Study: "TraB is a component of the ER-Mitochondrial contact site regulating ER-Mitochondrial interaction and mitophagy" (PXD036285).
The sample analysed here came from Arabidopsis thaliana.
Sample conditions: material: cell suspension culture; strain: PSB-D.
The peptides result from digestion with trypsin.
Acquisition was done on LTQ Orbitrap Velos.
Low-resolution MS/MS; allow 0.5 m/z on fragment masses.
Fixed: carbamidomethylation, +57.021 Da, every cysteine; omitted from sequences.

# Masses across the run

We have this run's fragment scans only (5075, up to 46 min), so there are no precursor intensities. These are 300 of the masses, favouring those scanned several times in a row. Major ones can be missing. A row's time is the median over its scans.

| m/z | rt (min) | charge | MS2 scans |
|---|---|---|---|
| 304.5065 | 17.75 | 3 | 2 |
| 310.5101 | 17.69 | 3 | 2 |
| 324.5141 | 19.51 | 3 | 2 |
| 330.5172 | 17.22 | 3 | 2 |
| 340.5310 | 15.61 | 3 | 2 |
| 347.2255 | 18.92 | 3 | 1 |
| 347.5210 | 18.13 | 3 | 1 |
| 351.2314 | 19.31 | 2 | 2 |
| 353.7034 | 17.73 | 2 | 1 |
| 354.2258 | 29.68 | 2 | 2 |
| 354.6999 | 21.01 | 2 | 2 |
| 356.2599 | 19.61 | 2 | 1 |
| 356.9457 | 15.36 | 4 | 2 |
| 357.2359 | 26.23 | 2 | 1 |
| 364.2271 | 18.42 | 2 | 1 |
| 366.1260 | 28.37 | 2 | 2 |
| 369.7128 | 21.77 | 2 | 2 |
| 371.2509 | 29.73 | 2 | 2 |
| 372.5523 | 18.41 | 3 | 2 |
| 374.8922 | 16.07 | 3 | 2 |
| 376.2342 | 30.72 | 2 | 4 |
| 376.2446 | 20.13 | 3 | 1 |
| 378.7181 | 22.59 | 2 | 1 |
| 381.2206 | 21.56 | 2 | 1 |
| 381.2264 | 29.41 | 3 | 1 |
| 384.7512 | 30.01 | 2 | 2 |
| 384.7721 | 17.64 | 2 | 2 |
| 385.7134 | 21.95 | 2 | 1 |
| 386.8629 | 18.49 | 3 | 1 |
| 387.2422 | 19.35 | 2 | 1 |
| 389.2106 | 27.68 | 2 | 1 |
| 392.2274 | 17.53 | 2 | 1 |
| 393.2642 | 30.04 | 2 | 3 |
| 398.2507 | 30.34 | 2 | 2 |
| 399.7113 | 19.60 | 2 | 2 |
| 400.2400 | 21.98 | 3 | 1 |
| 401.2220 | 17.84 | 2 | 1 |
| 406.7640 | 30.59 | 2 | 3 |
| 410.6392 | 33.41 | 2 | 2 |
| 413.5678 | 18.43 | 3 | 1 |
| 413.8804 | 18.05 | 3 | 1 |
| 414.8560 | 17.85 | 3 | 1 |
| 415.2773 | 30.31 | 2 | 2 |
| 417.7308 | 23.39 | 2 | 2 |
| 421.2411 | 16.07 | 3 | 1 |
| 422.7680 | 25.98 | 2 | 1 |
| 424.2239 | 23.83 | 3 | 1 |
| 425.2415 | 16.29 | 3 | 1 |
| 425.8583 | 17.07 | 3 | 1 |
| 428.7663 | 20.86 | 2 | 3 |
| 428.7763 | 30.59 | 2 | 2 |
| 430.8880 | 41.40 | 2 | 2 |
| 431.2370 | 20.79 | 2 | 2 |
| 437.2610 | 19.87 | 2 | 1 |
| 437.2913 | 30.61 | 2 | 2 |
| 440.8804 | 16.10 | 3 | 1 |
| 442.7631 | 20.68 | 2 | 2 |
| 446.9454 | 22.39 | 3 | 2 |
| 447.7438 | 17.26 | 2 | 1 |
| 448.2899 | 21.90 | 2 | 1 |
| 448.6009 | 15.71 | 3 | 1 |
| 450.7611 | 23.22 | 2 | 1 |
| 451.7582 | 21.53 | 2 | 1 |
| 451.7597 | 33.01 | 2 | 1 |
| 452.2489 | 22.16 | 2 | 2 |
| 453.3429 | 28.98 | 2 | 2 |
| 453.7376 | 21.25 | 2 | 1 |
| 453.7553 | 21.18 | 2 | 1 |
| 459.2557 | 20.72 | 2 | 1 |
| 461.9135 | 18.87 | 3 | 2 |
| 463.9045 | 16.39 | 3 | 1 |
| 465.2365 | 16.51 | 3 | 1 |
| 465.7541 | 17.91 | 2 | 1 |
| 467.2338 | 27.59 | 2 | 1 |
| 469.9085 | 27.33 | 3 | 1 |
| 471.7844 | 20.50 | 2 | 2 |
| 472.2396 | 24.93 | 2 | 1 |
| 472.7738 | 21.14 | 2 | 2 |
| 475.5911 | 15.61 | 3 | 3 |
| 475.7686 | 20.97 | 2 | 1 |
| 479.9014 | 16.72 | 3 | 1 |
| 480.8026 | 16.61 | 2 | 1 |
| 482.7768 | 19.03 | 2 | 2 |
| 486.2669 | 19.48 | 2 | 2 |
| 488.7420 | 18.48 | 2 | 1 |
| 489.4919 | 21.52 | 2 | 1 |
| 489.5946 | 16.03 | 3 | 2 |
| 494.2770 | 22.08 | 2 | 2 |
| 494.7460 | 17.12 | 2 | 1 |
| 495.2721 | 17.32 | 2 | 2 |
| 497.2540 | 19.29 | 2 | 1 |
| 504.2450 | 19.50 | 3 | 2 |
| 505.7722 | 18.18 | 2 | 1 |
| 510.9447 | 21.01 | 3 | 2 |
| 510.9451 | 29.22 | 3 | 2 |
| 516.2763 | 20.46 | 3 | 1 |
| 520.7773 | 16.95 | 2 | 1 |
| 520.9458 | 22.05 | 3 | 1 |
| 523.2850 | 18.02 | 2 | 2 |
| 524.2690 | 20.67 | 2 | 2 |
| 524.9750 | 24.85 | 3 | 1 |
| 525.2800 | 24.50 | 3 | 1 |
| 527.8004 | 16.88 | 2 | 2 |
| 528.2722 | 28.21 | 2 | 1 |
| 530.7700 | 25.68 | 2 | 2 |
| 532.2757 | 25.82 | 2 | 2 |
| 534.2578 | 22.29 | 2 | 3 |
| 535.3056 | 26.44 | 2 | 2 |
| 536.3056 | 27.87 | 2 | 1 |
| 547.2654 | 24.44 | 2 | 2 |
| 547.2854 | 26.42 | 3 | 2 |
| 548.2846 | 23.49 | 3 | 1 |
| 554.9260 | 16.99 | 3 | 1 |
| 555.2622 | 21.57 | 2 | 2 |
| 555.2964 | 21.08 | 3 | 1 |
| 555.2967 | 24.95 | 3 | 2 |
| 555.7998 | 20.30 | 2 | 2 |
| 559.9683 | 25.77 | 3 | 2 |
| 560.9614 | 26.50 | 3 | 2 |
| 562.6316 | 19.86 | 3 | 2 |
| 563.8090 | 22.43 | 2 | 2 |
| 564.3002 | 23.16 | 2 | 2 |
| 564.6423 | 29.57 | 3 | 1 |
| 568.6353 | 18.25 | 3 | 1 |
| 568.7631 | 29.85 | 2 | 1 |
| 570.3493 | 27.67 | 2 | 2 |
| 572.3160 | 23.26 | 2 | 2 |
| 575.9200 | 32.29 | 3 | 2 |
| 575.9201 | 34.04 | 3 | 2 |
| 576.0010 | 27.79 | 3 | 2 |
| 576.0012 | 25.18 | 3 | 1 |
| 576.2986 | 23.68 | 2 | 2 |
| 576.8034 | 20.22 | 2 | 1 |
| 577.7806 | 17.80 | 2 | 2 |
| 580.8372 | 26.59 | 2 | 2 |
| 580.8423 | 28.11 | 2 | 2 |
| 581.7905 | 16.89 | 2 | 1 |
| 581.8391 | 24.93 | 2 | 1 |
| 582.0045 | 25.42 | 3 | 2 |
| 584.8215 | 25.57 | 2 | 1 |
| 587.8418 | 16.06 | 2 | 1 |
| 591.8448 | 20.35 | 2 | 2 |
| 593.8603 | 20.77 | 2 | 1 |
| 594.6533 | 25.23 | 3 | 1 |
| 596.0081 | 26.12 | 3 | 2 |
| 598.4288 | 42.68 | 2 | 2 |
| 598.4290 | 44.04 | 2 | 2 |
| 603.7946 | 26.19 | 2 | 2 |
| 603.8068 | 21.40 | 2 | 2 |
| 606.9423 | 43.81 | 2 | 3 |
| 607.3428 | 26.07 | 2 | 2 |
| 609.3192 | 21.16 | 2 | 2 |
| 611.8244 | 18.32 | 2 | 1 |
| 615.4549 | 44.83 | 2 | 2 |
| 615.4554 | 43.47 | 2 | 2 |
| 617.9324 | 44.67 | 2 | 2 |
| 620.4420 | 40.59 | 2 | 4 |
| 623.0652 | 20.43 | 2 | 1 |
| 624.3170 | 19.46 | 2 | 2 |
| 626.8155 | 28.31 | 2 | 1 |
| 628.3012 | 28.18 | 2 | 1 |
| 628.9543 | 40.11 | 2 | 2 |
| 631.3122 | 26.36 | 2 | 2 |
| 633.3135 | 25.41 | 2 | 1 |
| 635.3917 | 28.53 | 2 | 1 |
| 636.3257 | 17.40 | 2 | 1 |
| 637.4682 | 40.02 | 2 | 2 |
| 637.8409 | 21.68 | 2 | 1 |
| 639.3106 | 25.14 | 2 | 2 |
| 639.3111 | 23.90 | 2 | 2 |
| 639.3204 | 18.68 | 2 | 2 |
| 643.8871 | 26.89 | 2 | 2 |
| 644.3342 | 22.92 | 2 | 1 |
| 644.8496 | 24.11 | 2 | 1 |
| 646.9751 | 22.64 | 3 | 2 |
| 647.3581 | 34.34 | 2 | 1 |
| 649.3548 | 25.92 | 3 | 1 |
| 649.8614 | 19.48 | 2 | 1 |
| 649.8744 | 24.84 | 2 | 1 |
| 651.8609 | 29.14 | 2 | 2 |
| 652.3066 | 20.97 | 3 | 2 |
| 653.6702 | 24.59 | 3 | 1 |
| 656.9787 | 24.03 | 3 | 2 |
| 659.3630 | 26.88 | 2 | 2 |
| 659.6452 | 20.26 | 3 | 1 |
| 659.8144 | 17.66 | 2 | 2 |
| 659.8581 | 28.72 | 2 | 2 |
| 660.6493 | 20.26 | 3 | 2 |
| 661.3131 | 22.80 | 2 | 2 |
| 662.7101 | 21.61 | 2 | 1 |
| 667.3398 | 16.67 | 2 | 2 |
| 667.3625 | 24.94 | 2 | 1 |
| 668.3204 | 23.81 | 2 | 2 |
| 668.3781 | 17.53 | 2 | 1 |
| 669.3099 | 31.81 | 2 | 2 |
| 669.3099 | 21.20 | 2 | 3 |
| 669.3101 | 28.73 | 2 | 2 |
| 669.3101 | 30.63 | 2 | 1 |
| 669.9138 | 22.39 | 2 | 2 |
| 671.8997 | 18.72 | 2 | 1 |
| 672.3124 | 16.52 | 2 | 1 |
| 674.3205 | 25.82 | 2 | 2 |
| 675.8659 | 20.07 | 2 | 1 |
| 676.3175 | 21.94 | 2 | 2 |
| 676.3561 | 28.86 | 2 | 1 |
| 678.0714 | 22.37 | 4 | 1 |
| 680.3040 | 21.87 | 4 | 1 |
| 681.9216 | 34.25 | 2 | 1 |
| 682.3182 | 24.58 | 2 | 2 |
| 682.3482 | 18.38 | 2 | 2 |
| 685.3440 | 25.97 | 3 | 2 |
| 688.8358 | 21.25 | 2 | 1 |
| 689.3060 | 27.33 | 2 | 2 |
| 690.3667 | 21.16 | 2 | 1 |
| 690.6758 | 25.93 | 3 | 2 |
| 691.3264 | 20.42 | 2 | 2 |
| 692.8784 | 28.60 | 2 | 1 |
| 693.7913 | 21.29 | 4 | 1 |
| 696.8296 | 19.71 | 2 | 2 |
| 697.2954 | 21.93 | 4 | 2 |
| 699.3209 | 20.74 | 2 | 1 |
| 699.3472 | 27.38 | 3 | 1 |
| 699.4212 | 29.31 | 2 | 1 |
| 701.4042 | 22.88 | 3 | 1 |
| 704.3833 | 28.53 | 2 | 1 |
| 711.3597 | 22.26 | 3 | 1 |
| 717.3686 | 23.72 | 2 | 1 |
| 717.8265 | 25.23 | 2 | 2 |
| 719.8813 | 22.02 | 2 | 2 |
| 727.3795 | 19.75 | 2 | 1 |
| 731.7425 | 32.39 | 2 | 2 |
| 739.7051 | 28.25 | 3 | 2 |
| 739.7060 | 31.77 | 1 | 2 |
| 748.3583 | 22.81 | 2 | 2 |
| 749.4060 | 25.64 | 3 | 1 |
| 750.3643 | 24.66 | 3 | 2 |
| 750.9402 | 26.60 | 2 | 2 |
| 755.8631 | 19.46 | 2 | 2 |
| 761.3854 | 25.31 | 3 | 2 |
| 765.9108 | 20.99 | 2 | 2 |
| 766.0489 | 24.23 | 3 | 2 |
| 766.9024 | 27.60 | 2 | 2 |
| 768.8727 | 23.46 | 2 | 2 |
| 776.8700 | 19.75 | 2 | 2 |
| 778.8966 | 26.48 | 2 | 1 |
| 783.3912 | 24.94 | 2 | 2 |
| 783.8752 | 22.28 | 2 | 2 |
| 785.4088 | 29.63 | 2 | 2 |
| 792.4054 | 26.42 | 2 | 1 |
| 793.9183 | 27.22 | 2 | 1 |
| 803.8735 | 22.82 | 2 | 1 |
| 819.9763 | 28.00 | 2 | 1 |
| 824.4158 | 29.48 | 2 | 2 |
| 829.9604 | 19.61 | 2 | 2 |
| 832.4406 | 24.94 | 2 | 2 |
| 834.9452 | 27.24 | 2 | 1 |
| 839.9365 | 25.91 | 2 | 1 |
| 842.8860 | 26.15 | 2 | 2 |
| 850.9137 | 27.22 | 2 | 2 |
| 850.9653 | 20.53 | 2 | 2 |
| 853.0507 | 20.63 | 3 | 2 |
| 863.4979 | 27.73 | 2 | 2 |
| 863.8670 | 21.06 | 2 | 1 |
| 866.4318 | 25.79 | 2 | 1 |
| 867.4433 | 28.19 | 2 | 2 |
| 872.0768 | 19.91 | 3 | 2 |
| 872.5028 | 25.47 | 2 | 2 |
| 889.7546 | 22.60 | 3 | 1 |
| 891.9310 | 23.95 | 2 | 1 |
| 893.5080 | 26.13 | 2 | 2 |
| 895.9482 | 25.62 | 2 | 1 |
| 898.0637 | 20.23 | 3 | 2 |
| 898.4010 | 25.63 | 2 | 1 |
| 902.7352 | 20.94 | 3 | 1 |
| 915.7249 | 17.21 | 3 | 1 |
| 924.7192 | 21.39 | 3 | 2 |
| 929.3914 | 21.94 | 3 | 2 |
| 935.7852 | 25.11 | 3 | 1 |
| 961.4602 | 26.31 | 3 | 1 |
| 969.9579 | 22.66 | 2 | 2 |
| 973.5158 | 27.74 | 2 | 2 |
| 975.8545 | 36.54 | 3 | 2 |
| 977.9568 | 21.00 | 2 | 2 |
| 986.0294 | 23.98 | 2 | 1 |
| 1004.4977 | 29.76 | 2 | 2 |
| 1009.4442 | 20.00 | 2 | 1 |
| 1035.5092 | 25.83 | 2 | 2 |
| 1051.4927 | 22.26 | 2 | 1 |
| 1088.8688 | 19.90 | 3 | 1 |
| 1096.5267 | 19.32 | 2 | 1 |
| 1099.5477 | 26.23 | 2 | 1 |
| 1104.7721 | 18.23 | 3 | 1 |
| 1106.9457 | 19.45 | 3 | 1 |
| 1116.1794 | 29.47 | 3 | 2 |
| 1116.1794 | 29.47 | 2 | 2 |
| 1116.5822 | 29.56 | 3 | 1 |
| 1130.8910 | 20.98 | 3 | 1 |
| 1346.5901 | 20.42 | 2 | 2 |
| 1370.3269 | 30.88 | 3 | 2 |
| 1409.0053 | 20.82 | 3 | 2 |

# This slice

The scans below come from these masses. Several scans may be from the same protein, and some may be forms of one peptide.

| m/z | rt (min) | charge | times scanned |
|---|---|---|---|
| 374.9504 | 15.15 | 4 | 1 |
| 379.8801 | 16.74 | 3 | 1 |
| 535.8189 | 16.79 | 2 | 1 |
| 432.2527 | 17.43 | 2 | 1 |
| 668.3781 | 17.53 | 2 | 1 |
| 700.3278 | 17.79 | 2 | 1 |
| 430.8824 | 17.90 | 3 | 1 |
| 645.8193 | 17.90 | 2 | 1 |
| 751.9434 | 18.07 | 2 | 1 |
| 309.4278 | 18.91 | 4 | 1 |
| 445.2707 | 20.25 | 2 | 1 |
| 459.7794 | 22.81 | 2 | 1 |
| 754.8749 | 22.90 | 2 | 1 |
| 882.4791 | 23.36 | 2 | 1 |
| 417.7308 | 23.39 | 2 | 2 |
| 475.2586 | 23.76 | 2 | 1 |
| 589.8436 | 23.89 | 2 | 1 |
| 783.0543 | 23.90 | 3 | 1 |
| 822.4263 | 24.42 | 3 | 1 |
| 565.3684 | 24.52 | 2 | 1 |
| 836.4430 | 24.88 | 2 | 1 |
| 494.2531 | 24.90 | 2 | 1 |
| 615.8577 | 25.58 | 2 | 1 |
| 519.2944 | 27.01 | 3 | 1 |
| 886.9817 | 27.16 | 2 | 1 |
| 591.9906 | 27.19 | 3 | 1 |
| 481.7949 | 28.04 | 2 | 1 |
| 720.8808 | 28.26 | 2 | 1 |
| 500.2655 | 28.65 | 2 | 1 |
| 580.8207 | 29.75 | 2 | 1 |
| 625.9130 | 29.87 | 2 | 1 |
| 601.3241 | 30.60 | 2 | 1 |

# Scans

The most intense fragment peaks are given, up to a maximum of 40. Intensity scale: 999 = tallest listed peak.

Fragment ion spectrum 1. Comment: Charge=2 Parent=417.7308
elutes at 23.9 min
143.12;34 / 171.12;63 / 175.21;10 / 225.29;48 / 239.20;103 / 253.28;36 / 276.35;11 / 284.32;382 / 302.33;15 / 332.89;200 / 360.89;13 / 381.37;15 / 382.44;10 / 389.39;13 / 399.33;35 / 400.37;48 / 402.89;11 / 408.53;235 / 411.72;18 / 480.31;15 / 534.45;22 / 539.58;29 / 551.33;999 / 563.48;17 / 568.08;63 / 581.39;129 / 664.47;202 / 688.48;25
Sequences that fit:
- GIIPFCK [98%]
Fragment annotation: 551.33: y4, 664.47: y5, 332.89: y5^2+, 171.12: b2, 284.32: b3, 381.37: b4, 688.48: b6, 534.45: y4-NH3, 143.12: a2, 408.53: precursor-H2O^2+

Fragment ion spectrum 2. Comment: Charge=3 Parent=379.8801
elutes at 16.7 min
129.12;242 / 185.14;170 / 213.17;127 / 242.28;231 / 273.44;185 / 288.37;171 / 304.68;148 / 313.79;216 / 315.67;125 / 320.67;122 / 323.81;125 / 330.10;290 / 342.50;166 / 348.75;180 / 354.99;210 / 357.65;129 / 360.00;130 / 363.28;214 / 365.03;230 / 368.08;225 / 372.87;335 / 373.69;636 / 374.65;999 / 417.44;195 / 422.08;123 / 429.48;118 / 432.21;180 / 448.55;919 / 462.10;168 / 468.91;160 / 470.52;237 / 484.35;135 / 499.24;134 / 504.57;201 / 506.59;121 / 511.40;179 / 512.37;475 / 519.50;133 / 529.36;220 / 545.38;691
Sequences that fit: no peptide assigned

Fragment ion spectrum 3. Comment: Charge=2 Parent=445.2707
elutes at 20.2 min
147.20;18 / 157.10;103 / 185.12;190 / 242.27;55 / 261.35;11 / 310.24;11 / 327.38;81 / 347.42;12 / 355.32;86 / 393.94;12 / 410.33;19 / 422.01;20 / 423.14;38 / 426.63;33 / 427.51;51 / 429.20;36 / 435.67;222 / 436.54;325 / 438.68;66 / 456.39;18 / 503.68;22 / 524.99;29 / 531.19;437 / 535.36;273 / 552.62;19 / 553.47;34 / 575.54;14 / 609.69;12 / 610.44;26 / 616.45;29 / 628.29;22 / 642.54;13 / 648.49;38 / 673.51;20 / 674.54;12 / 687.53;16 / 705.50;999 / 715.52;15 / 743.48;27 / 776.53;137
Sequences that fit:
- LAGLTSVTK [99%]
Fragment annotation: 147.20: y1, 535.36: y5, 648.49: y6, 705.50: y7, 776.53: y8, 185.12: b2, 242.27: b3, 355.32: b4, 456.39: b5, 743.48: b8, 157.10: a2, 327.38: a4, 436.54: precursor-H2O^2+

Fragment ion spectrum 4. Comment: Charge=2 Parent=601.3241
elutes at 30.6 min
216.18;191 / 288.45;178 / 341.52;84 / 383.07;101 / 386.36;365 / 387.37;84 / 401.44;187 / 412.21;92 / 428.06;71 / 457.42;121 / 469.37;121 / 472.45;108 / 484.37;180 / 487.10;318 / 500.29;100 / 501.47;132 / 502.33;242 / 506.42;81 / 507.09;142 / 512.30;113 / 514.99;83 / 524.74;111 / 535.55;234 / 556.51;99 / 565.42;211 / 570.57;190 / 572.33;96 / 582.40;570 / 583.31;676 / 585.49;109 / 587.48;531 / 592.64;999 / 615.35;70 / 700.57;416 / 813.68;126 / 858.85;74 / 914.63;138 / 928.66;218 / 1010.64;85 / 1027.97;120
Sequences that fit:
- DGTDLIDALLR [99%]
Fragment annotation: 288.45: y2, 401.44: y3, 472.45: y4, 587.48: y5, 700.57: y6, 813.68: y7, 928.66: y8, 502.33: b5, 615.35: b6, 914.63: b9, 484.37: b5-H2O, 592.64: precursor-H2O^2+

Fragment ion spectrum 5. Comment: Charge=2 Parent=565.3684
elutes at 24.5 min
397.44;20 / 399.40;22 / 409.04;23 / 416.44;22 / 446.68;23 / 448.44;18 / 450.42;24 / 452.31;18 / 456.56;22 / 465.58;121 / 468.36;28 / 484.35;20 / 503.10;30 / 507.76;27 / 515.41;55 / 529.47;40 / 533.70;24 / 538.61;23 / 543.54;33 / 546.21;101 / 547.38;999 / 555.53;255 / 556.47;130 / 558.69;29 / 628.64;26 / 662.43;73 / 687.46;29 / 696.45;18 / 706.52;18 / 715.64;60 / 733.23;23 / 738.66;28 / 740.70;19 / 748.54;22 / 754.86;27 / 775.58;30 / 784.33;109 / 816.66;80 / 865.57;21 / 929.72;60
Sequences that fit:
- SILTSIVLKR [99%]
Fragment annotation: 416.44: y3, 515.41: y4, 628.64: y5, 715.64: y6, 816.66: y7, 929.72: y8, 465.58: y8^2+, 399.40: y3-NH3, 397.44: b4-H2O, 484.35: b5-H2O

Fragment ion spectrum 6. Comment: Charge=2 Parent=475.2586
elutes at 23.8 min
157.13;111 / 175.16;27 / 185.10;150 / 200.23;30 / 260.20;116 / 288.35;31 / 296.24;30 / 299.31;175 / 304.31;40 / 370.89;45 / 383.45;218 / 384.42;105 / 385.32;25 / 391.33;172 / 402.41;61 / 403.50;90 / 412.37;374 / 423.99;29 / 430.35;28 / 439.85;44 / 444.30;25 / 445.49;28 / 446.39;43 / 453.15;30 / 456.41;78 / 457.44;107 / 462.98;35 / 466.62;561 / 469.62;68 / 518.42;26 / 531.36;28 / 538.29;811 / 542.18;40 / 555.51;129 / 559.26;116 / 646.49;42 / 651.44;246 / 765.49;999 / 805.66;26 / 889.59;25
Sequences that fit:
- AINIFSER [99%]
Fragment annotation: 175.16: y1, 304.31: y2, 391.33: y3, 538.29: y4, 651.44: y5, 765.49: y6, 383.45: y6^2+, 439.85: y7^2+, 185.10: b2, 299.31: b3, 412.37: b4, 646.49: b6, 157.13: a2 or y1-H2O, 466.62: precursor-H2O^2+

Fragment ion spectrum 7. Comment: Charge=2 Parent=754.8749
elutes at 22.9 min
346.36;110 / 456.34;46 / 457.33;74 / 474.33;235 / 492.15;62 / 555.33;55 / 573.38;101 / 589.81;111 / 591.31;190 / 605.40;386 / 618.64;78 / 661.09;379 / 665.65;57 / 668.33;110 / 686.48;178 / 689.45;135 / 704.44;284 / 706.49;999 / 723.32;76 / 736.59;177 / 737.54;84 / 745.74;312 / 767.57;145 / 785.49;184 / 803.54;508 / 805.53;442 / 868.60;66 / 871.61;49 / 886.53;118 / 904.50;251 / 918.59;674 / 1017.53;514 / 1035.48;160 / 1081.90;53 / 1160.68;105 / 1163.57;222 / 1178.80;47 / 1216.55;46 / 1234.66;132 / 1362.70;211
Sequences that fit:
- KLAEEDSAMMKQK [65%]
- something unlisted [35%]
Fragment annotation: 665.65: y5, 736.59: y6, 686.48: b6, 1234.66: b11, 1362.70: b12, 1178.80: y10-H2O, 589.81: y10-H2O^2+, 668.33: b6-H2O, 1216.55: b11-H2O, 745.74: precursor-H2O^2+, 737.54: y6 isotope

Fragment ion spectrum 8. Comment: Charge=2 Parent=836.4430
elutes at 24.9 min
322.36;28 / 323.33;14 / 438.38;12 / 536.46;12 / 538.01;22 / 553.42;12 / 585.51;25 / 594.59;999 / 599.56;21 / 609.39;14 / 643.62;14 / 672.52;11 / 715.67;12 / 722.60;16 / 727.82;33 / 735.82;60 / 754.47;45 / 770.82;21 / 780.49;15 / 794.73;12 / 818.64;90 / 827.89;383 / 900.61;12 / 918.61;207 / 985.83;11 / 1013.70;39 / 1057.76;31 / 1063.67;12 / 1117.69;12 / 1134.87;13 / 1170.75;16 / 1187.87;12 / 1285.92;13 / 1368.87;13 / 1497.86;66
Sequences that fit:
- NSPADIRPVLASFER [99%]
Fragment annotation: 609.39: y5, 918.61: y8, 538.01: y9^2+, 594.59: y10^2+, 735.82: y13^2+, 754.47: b7, 1063.67: b10, 1497.86: b14, 900.61: y8-H2O, 1057.76: y9-NH3, 585.51: y10-H2O^2+, 1117.69: b11-NH3, 827.89: precursor-H2O^2+

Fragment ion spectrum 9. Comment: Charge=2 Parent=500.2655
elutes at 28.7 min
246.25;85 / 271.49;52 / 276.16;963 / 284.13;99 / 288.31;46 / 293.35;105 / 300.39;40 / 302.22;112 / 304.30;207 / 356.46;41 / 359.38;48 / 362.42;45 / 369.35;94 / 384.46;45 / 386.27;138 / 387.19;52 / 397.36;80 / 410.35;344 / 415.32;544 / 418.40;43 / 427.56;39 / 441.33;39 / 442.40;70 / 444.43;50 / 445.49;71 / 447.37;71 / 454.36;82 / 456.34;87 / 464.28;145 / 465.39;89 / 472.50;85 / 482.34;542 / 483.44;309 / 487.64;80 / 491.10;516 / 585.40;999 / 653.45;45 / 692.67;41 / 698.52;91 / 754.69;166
Sequences that fit:
- EREEPIAR [75%]
- something unlisted [25%]
Fragment annotation: 246.25: y2, 359.38: y3, 456.34: y4, 585.40: y5, 293.35: y5^2+, 415.32: b3, 397.36: b3-H2O, 491.10: precursor-H2O^2+

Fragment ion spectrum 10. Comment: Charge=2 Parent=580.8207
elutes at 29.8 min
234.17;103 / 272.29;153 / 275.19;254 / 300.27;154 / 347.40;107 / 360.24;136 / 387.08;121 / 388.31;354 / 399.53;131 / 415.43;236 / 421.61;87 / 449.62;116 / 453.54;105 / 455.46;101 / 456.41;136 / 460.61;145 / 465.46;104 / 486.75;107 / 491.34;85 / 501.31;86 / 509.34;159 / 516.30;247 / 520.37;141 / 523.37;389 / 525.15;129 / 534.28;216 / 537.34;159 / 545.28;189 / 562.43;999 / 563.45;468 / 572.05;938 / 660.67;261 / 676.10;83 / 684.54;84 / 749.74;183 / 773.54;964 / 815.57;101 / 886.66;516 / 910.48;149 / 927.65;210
Sequences that fit:
- CNILEALLSK [99%]
Fragment annotation: 234.17: y2, 347.40: y3, 660.67: y6, 773.54: y7, 886.66: y8, 275.19: b2, 388.31: b3, 501.31: b4, 927.65: b8, 360.24: a3, 572.05: precursor-H2O^2+

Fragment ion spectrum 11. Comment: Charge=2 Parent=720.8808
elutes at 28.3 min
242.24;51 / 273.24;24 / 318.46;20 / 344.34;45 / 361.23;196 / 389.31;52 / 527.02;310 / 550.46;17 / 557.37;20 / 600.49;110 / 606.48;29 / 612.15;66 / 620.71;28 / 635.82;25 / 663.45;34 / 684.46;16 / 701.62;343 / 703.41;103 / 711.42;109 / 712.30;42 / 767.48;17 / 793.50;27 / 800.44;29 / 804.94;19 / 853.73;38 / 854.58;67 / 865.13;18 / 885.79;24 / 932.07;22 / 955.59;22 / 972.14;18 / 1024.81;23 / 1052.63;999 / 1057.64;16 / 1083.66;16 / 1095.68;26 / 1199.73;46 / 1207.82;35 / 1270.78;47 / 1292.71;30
Sequences that fit:
- VAAFPCFTSILSK [99%]
Fragment annotation: 955.59: y8, 1052.63: y9, 527.02: y9^2+, 1199.73: y10, 600.49: y10^2+, 1270.78: y11, 242.24: b3, 389.31: b4, 793.50: b7, 1207.82: b11, 361.23: a4, 711.42: precursor-H2O^2+

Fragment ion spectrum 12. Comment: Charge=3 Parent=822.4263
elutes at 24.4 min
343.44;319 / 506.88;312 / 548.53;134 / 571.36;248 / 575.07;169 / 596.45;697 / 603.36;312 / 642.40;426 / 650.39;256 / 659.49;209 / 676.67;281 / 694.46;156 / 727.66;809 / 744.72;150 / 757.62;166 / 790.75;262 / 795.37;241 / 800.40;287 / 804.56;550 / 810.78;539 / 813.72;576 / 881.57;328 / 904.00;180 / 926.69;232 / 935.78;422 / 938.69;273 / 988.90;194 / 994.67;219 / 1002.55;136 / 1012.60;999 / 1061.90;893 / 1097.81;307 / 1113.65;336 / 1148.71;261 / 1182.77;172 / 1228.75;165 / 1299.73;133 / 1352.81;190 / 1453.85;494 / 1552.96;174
Sequences that fit:
- M(ox)PQVVAPAAGPIGFTPM(ox)ATPGVAPR [90%]
Fragment annotation: 343.44: y3, 596.45: y6, 1012.60: y10, 506.88: y10^2+, 1113.65: y11, 659.49: y13^2+, 571.36: b5, 642.40: b6, 881.57: b9, 938.69: b10, 1148.71: b12, 575.07: b12^2+, 603.36: b13^2+, 1352.81: b14, 1453.85: b15, 727.66: b15^2+, 935.78: b19^2+, 1061.90: b22^2+, 1097.81: b23^2+, 994.67: y10-H2O, 1299.73: y13-H2O, 650.39: y13-H2O^2+, 926.69: b19-H2O^2+

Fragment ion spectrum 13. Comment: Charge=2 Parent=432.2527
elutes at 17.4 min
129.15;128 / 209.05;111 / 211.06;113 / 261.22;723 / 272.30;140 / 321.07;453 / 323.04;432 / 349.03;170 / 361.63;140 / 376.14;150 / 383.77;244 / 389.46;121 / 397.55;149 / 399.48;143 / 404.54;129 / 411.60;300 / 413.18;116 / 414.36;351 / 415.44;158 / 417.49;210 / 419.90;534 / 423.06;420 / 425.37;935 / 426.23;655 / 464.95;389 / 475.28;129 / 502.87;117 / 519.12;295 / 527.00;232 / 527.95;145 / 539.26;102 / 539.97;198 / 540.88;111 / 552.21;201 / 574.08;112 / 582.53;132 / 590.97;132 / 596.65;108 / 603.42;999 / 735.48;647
Sequences that fit: unidentified

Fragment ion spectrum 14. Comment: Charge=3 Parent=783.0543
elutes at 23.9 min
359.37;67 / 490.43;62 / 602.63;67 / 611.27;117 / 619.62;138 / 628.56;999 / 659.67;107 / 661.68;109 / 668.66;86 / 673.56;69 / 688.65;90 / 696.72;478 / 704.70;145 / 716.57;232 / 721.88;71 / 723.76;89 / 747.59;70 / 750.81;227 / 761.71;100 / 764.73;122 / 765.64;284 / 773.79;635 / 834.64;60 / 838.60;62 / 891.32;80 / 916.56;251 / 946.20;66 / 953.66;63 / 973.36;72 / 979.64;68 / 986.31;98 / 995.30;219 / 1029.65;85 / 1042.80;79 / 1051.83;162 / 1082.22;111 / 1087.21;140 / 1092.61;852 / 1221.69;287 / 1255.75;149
Sequences that fit:
- ALPGHSDEDGLPELQDNTVLAR [90%]
Fragment annotation: 359.37: y3, 673.56: y6, 916.56: y8, 1029.65: y9, 1255.75: y11, 628.56: y11^2+, 1082.22: y20^2+, 721.88: y20^3+, 979.64: b10, 490.43: b10^2+, 1092.61: b11, 659.67: b13^2+, 716.57: b14^2+, 995.30: b19^2+, 1051.83: b20^2+, 1087.21: b21^2+, 619.62: y11-H2O^2+, 704.70: y13-H2O^2+, 986.31: b19-H2O^2+, 1042.80: b20-H2O^2+

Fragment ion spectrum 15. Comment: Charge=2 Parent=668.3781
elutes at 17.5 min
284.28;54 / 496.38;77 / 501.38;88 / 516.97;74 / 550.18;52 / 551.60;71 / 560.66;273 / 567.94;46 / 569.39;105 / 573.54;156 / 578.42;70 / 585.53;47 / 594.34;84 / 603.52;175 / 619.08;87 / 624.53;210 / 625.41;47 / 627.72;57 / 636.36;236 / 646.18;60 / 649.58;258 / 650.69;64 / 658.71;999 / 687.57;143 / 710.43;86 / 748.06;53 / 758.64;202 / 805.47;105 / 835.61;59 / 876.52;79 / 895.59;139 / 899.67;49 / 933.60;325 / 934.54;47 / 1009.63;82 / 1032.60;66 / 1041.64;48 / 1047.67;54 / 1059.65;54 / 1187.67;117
Sequences that fit:
- VVQNHASVVINR [99%]
Fragment annotation: 501.38: y4, 687.57: y6, 758.64: y7, 895.59: y8, 1009.63: y9, 569.39: y10^2+, 619.08: y11^2+, 578.42: b5, 649.58: b6, 835.61: b8, 1047.67: b10, 496.38: y9-H2O^2+, 650.69: b6 isotope

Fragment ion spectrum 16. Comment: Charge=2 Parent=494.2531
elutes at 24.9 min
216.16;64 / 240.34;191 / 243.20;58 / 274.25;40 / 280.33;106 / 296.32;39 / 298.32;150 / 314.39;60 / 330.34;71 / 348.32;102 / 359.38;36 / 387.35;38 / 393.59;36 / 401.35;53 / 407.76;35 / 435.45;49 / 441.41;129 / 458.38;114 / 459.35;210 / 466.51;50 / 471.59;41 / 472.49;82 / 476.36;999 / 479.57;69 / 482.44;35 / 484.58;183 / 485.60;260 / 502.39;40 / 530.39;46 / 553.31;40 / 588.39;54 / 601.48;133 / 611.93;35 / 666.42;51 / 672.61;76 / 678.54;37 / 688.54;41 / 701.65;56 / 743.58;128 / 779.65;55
Sequences that fit: no peptide assigned

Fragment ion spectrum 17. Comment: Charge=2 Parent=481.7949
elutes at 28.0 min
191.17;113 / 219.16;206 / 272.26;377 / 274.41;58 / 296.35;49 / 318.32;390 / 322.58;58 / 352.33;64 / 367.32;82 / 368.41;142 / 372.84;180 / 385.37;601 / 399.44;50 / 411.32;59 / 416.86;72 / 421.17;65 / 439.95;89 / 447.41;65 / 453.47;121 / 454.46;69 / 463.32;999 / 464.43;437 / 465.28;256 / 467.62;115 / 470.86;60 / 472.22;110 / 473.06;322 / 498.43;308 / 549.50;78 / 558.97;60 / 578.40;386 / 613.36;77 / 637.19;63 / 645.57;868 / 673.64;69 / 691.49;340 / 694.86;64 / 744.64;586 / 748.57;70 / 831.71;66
Sequences that fit:
- AFVFLLPR [99%]
Fragment annotation: 272.26: y2, 385.37: y3, 498.43: y4, 645.57: y5, 744.64: y6, 372.84: y6^2+, 219.16: b2, 318.32: b3, 578.40: b5, 691.49: b6, 367.32: y3-H2O, 368.41: y3-NH3, 447.41: b4-H2O, 191.17: a2, 473.06: precursor-H2O^2+

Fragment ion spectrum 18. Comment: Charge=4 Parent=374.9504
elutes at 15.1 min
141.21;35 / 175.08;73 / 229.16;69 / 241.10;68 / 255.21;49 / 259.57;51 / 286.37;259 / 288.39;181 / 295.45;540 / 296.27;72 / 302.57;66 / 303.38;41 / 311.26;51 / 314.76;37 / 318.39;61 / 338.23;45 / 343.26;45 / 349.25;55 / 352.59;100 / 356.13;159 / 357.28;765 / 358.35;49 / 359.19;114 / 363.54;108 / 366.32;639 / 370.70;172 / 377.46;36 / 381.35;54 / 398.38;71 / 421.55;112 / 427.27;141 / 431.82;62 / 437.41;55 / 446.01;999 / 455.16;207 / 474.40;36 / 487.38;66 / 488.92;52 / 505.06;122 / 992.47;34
Sequences that fit: not identified

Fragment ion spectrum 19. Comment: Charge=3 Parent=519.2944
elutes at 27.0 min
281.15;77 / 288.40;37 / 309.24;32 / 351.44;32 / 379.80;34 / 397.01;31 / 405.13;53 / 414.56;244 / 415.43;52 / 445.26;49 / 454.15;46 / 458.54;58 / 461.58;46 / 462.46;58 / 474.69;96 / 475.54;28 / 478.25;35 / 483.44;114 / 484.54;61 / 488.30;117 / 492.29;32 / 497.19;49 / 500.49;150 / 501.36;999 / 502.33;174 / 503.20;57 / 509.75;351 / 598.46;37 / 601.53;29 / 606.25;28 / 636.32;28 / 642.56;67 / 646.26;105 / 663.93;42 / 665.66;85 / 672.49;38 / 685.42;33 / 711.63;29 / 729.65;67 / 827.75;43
Sequences that fit:
- VLDSGGLSPELSILR [99%]
Fragment annotation: 288.40: y2, 488.30: y4, 601.53: y5, 827.75: y7, 414.56: y7^2+, 642.56: b7, 729.65: b8, 501.36: a6

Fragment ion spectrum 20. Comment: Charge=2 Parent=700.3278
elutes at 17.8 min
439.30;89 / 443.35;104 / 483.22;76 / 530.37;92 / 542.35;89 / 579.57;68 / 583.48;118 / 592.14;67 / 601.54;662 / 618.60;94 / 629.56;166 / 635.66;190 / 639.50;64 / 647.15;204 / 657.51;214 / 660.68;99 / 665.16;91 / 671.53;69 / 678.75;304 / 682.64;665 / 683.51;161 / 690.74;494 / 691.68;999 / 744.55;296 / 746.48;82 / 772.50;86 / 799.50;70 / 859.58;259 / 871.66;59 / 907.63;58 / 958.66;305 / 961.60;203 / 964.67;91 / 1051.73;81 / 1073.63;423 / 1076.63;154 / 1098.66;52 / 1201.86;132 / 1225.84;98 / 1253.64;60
Sequences that fit:
- (ac)-SGHDSKYFSTTK [99%]
Fragment annotation: 583.48: y5, 746.48: y6, 961.60: y8, 1076.63: y9, 439.30: b4, 964.67: b8, 1051.73: b9, 799.50: b7-H2O, 691.68: precursor-H2O^2+

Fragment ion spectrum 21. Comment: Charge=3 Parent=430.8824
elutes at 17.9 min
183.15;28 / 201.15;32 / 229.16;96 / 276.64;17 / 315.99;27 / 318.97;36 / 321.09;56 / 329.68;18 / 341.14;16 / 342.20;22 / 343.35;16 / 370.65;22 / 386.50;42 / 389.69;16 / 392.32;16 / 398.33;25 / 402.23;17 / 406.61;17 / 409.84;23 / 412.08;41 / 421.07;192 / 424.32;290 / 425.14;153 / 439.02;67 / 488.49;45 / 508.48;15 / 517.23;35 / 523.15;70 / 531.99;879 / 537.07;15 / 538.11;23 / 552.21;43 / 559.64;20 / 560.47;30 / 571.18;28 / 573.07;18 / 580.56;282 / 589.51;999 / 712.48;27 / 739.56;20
Sequences that fit:
- IDSVHQSFTEK [99%]
Fragment annotation: 531.99: y9^2+, 589.51: y10^2+, 229.16: b2, 315.99: b3, 552.21: b5, 201.15: a2, 580.56: y10-H2O^2+ or y10-NH3^2+

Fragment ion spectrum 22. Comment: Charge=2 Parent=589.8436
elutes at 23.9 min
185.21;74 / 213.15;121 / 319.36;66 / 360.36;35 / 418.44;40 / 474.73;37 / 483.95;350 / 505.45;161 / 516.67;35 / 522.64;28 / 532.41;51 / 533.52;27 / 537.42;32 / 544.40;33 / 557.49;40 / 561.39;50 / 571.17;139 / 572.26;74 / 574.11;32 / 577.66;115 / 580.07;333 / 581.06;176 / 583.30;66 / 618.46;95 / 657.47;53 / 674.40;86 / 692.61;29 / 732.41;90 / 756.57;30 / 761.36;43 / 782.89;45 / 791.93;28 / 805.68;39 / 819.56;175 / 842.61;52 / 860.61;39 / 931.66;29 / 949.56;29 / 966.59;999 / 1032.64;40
Sequences that fit:
- LVFSNISVATK [99%]
Fragment annotation: 319.36: y3, 418.44: y4, 505.45: y5, 618.46: y6, 732.41: y7, 819.56: y8, 966.59: y9, 483.95: y9^2+, 213.15: b2, 360.36: b3, 561.39: b5, 674.40: b6, 761.36: b7, 860.61: b8, 931.66: b9, 1032.64: b10, 949.56: y9-NH3, 544.40: b5-NH3, 657.47: b6-NH3, 842.61: b8-H2O, 185.21: a2

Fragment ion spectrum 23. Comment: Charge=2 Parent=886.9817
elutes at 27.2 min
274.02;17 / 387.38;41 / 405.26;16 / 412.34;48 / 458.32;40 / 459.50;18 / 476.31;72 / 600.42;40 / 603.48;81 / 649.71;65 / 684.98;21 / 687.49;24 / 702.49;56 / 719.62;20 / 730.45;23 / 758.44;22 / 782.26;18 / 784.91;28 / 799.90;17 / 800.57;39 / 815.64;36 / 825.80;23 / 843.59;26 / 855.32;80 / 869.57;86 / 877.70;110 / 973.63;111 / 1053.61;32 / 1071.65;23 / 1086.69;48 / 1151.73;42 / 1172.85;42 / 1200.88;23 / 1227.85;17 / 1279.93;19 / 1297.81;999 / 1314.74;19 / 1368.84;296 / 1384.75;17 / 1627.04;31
Sequences that fit:
- M(ox)GSIAPNLSAIVGSAVAAK [99%]
Fragment annotation: 603.48: y7, 702.49: y8, 815.64: y9, 973.63: y11, 1086.69: y12, 1200.88: y13, 1297.81: y14, 649.71: y14^2+, 1368.84: y15, 684.98: y15^2+, 784.91: y17^2+, 405.26: b4, 476.31: b5, 687.49: b7, 800.57: b8, 1071.65: b11, 1314.74: b14, 1627.04: b18, 387.38: b4-H2O, 458.32: b5-H2O, 1053.61: b11-H2O, 869.57: y10-NH3 or b9-H2O, 877.70: precursor-H2O^2+

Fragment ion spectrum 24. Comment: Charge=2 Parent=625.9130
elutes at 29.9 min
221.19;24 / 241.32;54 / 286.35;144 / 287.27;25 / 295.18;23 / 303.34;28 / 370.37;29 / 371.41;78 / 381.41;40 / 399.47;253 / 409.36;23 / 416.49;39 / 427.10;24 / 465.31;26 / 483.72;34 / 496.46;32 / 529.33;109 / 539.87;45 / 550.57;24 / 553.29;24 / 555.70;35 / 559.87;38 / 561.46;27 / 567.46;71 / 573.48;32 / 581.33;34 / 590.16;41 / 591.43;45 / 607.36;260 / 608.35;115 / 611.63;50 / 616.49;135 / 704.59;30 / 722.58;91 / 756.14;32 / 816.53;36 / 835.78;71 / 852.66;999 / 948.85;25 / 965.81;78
Sequences that fit:
- TALLPILILQR [99%]
Fragment annotation: 303.34: y2, 416.49: y3, 529.33: y4, 852.66: y7, 427.10: y7^2+, 965.81: y8, 483.72: y8^2+, 286.35: b3, 399.47: b4, 496.46: b5, 722.58: b7, 381.41: b4-H2O, 591.43: b6-H2O, 704.59: b7-H2O, 371.41: a4

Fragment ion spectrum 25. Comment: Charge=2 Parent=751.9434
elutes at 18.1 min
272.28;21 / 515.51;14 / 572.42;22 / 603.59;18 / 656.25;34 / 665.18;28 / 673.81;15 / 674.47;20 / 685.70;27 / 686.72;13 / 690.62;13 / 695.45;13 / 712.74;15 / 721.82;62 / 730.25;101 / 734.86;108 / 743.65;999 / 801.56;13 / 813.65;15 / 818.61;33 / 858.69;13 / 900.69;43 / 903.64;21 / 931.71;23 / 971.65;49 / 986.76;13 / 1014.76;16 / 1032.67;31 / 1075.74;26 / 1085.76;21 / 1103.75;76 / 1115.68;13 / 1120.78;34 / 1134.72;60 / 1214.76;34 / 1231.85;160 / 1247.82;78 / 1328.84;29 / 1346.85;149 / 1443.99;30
Sequences that fit:
- RVIYASQITAKPR [99%]
Fragment annotation: 272.28: y2, 572.42: y5, 685.70: y6, 900.69: y8, 971.65: y9, 1134.72: y10, 1247.82: y11, 1346.85: y12, 818.61: b7, 931.71: b8, 1032.67: b9, 1103.75: b10, 1231.85: b11, 801.56: b7-NH3, 1014.76: b9-H2O, 1085.76: b10-H2O, 1214.76: b11-NH3, 903.64: a8, 1075.74: a10, 686.72: y6 isotope

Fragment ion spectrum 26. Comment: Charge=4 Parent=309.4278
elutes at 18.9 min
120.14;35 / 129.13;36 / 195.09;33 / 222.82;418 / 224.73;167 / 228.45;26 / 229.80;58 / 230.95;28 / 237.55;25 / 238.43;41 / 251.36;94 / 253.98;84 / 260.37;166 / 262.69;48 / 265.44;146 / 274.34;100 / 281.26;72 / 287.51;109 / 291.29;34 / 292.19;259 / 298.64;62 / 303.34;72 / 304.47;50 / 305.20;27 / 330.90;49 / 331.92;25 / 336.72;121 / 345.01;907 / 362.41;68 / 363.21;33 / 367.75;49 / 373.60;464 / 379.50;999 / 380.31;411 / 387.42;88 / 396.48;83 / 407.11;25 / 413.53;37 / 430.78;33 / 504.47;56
Sequences that fit:
- VKFTADELRR [99%]
Fragment annotation: 222.82: y3^2+, 345.01: y5^2+, 253.98: y6^3+, 430.78: y7^2+, 504.47: y8^2+, 336.72: y8^3+, 379.50: y9^3+, 274.34: b5^2+, 396.48: b7^2+, 265.44: b5-H2O^2+, 387.42: b7-H2O^2+, 287.51: y4^2+ or y7^3+, 120.14: imm(F)

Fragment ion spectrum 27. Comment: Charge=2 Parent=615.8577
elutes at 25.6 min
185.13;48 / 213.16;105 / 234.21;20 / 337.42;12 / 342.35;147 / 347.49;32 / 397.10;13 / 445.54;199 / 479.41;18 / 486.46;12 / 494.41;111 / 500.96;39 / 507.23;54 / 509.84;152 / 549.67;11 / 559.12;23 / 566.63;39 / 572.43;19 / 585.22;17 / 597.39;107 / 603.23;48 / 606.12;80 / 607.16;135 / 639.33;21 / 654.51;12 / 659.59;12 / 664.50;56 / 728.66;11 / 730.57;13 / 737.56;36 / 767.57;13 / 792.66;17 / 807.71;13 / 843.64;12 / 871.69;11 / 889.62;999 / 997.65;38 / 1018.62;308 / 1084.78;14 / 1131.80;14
Sequences that fit:
- VLEPQGLFLSK [99%]
Fragment annotation: 234.21: y2, 347.49: y3, 494.41: y4, 664.50: y6, 889.62: y8, 445.54: y8^2+, 1018.62: y9, 509.84: y9^2+, 566.63: y10^2+, 213.16: b2, 342.35: b3, 737.56: b7, 997.65: b9, 500.96: y9-H2O^2+, 185.13: a2, 607.16: precursor-H2O^2+

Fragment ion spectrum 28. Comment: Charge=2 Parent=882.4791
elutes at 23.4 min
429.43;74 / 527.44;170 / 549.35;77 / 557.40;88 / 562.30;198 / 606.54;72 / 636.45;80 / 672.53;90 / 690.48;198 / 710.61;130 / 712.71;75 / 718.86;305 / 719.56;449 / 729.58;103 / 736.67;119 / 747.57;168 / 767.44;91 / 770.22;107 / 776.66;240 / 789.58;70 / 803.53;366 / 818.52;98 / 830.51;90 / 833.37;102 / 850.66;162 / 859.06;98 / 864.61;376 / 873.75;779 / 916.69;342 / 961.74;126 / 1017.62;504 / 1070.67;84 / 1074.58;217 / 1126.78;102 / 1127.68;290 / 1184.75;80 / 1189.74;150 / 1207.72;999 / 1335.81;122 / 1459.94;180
Sequences that fit: unassigned

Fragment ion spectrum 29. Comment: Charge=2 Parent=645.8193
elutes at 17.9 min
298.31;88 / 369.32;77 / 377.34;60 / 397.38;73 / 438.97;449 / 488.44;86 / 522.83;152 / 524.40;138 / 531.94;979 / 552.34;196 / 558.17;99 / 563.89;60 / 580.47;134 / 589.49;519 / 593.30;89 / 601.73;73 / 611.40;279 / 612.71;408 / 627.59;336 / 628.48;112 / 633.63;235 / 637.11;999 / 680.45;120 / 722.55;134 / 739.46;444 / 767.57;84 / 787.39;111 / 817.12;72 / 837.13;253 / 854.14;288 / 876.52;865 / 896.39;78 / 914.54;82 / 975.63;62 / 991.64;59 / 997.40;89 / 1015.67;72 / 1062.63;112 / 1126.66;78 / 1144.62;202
Same neutral mass as scan 21, at another charge and at about the same time. Shared peaks include that scan's b5, y9^2+ and y10^2+.
Sequences that fit:
- IDSVHQSFTEK [99%]
Fragment annotation: 377.34: y3, 524.40: y4, 611.40: y5, 739.46: y6, 876.52: y7, 438.97: y7^2+, 975.63: y8, 488.44: y8^2+, 1062.63: y9, 531.94: y9^2+, 589.49: y10^2+, 552.34: b5, 680.45: b6, 767.57: b7, 914.54: b8, 1015.67: b9, 1144.62: b10, 593.30: y5-H2O, 522.83: y9-H2O^2+, 580.47: y10-H2O^2+, 298.31: b3-H2O, 397.38: b4-H2O, 896.39: b8-H2O, 1126.66: b10-H2O, 563.89: b10-H2O^2+, 637.11: precursor-H2O^2+

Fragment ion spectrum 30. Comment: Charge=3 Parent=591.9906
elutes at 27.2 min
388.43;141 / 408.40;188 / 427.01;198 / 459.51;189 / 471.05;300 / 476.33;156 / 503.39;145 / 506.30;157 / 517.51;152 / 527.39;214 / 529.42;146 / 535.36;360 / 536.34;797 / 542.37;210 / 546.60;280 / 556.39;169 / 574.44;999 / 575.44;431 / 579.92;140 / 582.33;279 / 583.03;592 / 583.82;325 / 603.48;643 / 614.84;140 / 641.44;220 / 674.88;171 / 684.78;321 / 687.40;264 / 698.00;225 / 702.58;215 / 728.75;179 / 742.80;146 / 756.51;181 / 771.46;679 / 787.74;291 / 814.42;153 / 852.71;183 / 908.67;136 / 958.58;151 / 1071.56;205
Sequences that fit:
- M(ox)GSIAPNLSAIVGSAVAAK as its M+1 isotope [99%]
Fragment annotation: 388.43: y4, 459.51: y5, 546.60: y6, 603.48: y7, 702.58: y8, 408.40: y9^2+, 476.33: b5, 687.40: b7, 958.58: b10, 1071.56: b11, 536.34: b11^2+, 814.42: b18^2+, 529.42: y6-NH3, 471.05: b10-H2O^2+, 527.39: b11-H2O^2+, 684.78: b15-H2O^2+ or y15^2+

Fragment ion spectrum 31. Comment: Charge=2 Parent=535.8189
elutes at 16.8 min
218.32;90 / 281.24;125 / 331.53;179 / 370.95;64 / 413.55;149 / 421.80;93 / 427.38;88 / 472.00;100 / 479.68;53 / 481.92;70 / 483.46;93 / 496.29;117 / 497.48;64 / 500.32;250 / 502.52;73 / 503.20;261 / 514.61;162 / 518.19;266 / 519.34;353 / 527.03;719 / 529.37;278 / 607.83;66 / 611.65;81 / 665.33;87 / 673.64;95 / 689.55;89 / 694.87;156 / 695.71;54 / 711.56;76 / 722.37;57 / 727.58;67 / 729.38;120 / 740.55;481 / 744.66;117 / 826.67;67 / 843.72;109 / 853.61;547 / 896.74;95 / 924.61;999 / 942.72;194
Sequences that fit:
- AGVVRQELAK [99%]
Fragment annotation: 218.32: y2, 744.66: y6, 843.72: y7, 942.72: y8, 472.00: y8^2+, 483.46: b5, 740.55: b7, 370.95: b7^2+, 853.61: b8, 427.38: b8^2+, 924.61: b9, 727.58: y6-NH3, 826.67: y7-NH3, 413.55: y7-H2O^2+, 527.03: precursor-H2O^2+

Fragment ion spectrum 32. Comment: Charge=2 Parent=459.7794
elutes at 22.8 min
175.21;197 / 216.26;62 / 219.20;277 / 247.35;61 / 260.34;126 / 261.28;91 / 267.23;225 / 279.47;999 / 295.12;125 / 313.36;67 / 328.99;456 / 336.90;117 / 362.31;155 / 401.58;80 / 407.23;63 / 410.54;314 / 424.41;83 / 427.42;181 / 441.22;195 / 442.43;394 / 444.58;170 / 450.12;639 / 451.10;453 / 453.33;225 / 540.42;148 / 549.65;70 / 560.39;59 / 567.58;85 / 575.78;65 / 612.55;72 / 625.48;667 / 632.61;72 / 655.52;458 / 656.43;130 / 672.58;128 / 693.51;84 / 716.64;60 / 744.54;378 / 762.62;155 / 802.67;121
Sequences that fit:
- VFDLLRR [98%]
Fragment annotation: 175.21: y1, 444.58: y3, 279.47: y4^2+, 672.58: y5, 336.90: y5^2+, 410.54: y6^2+, 247.35: b2, 362.31: b3, 744.54: b6, 313.36: y2-H2O, 427.42: y3-NH3, 540.42: y4-NH3, 655.52: y5-NH3, 802.67: y6-NH3, 401.58: y6-H2O^2+, 219.20: a2, 560.39: a5, 716.64: a6, 656.43: y5-NH3 isotope

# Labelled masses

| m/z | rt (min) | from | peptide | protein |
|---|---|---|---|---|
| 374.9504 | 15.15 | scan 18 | unassigned | - |
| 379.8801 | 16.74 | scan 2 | unassigned | - |
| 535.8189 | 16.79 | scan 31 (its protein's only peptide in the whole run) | AGVVRQELAK | RPL14B (rests on one peptide) |
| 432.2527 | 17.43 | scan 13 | unassigned | - |
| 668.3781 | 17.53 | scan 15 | VVQNHASVVINR | EXO84C |
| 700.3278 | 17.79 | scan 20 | (ac)-SGHDSKYFSTTK | BETAB-AD (or a close relative) |
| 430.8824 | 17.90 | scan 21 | IDSVHQSFTEK | a variant or close relative of EXO84C |
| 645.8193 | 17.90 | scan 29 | IDSVHQSFTEK | a variant or close relative of EXO84C |
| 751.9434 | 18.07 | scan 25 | RVIYASQITAKPR | LOS1 |
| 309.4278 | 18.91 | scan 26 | VKFTADELRR | LOS1 |
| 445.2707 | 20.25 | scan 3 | LAGLTSVTK | ARI7 (or a close relative) |
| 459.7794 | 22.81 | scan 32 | VFDLLRR | TIF4A-3 |
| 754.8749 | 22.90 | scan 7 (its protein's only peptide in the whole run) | KLAEEDSAMMKQK (uncertain) | hypothetical protein (A0A7G2DXJ8), if the peptide is right (rests on one peptide) |
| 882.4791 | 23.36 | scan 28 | unassigned | - |
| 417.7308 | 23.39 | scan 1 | GIIPFCK | TIF4A-3 |
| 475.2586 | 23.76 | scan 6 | AINIFSER | EXO84C |
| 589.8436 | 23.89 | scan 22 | LVFSNISVATK | EXO84C |
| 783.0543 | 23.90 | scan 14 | ALPGHSDEDGLPELQDNTVLAR | EXO84C |
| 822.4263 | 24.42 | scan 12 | M(ox)PQVVAPAAGPIGFTPM(ox)ATPGVAPR | SEC31B |
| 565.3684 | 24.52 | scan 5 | SILTSIVLKR | AK1 |
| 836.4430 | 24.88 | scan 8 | NSPADIRPVLASFER | TIM50 |
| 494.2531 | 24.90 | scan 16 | unassigned | - |
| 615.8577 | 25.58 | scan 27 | VLEPQGLFLSK | EXO84C |
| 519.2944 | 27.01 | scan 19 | VLDSGGLSPELSILR | SEC31B |
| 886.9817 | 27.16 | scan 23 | M(ox)GSIAPNLSAIVGSAVAAK | PRP31 |
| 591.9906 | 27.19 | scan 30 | M(ox)GSIAPNLSAIVGSAVAAK as its M+1 isotope | PRP31 |
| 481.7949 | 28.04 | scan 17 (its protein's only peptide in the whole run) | AFVFLLPR | hypothetical protein (A0A178UDA3) (rests on one peptide) |
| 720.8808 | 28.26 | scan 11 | VAAFPCFTSILSK | MDN1 |
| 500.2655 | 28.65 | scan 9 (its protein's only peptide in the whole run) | EREEPIAR (uncertain) | F6F3.20 protein (Q9LNI3), if the peptide is right (rests on one peptide) |
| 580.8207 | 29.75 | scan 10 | CNILEALLSK | hypothetical protein (A0A7G2E5Q2) |
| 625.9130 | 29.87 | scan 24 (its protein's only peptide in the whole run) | TALLPILILQR | ALB3L3 (rests on one peptide) |
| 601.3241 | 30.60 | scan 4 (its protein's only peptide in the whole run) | DGTDLIDALLR | CYP71A25 (rests on one peptide) |

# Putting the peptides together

- Scans 1 and 32: 2 peptides of Eukaryotic initiation factor 4A-3 (TIF4A-3, Q9CAI7). These scans cover residues 71-77 and 170-176 of its 414 residues.
- Scans 6, 14, 15, 21, 22, 27 and 29: 6 peptides of Exocyst complex component EXO84C (EXO84C, Q9SY60) or of its close relatives.
- Scans 12 and 19: 2 peptides of Protein transport protein SEC31 homolog B (SEC31B, Q8L611). These scans cover residues 763-777 and 934-958 of its 1104 residues.
- Scans 25 and 26: 2 peptides of Elongation factor 2 (LOS1, Q9ASR1). These scans cover residues 2-11 and 712-724 of its 843 residues.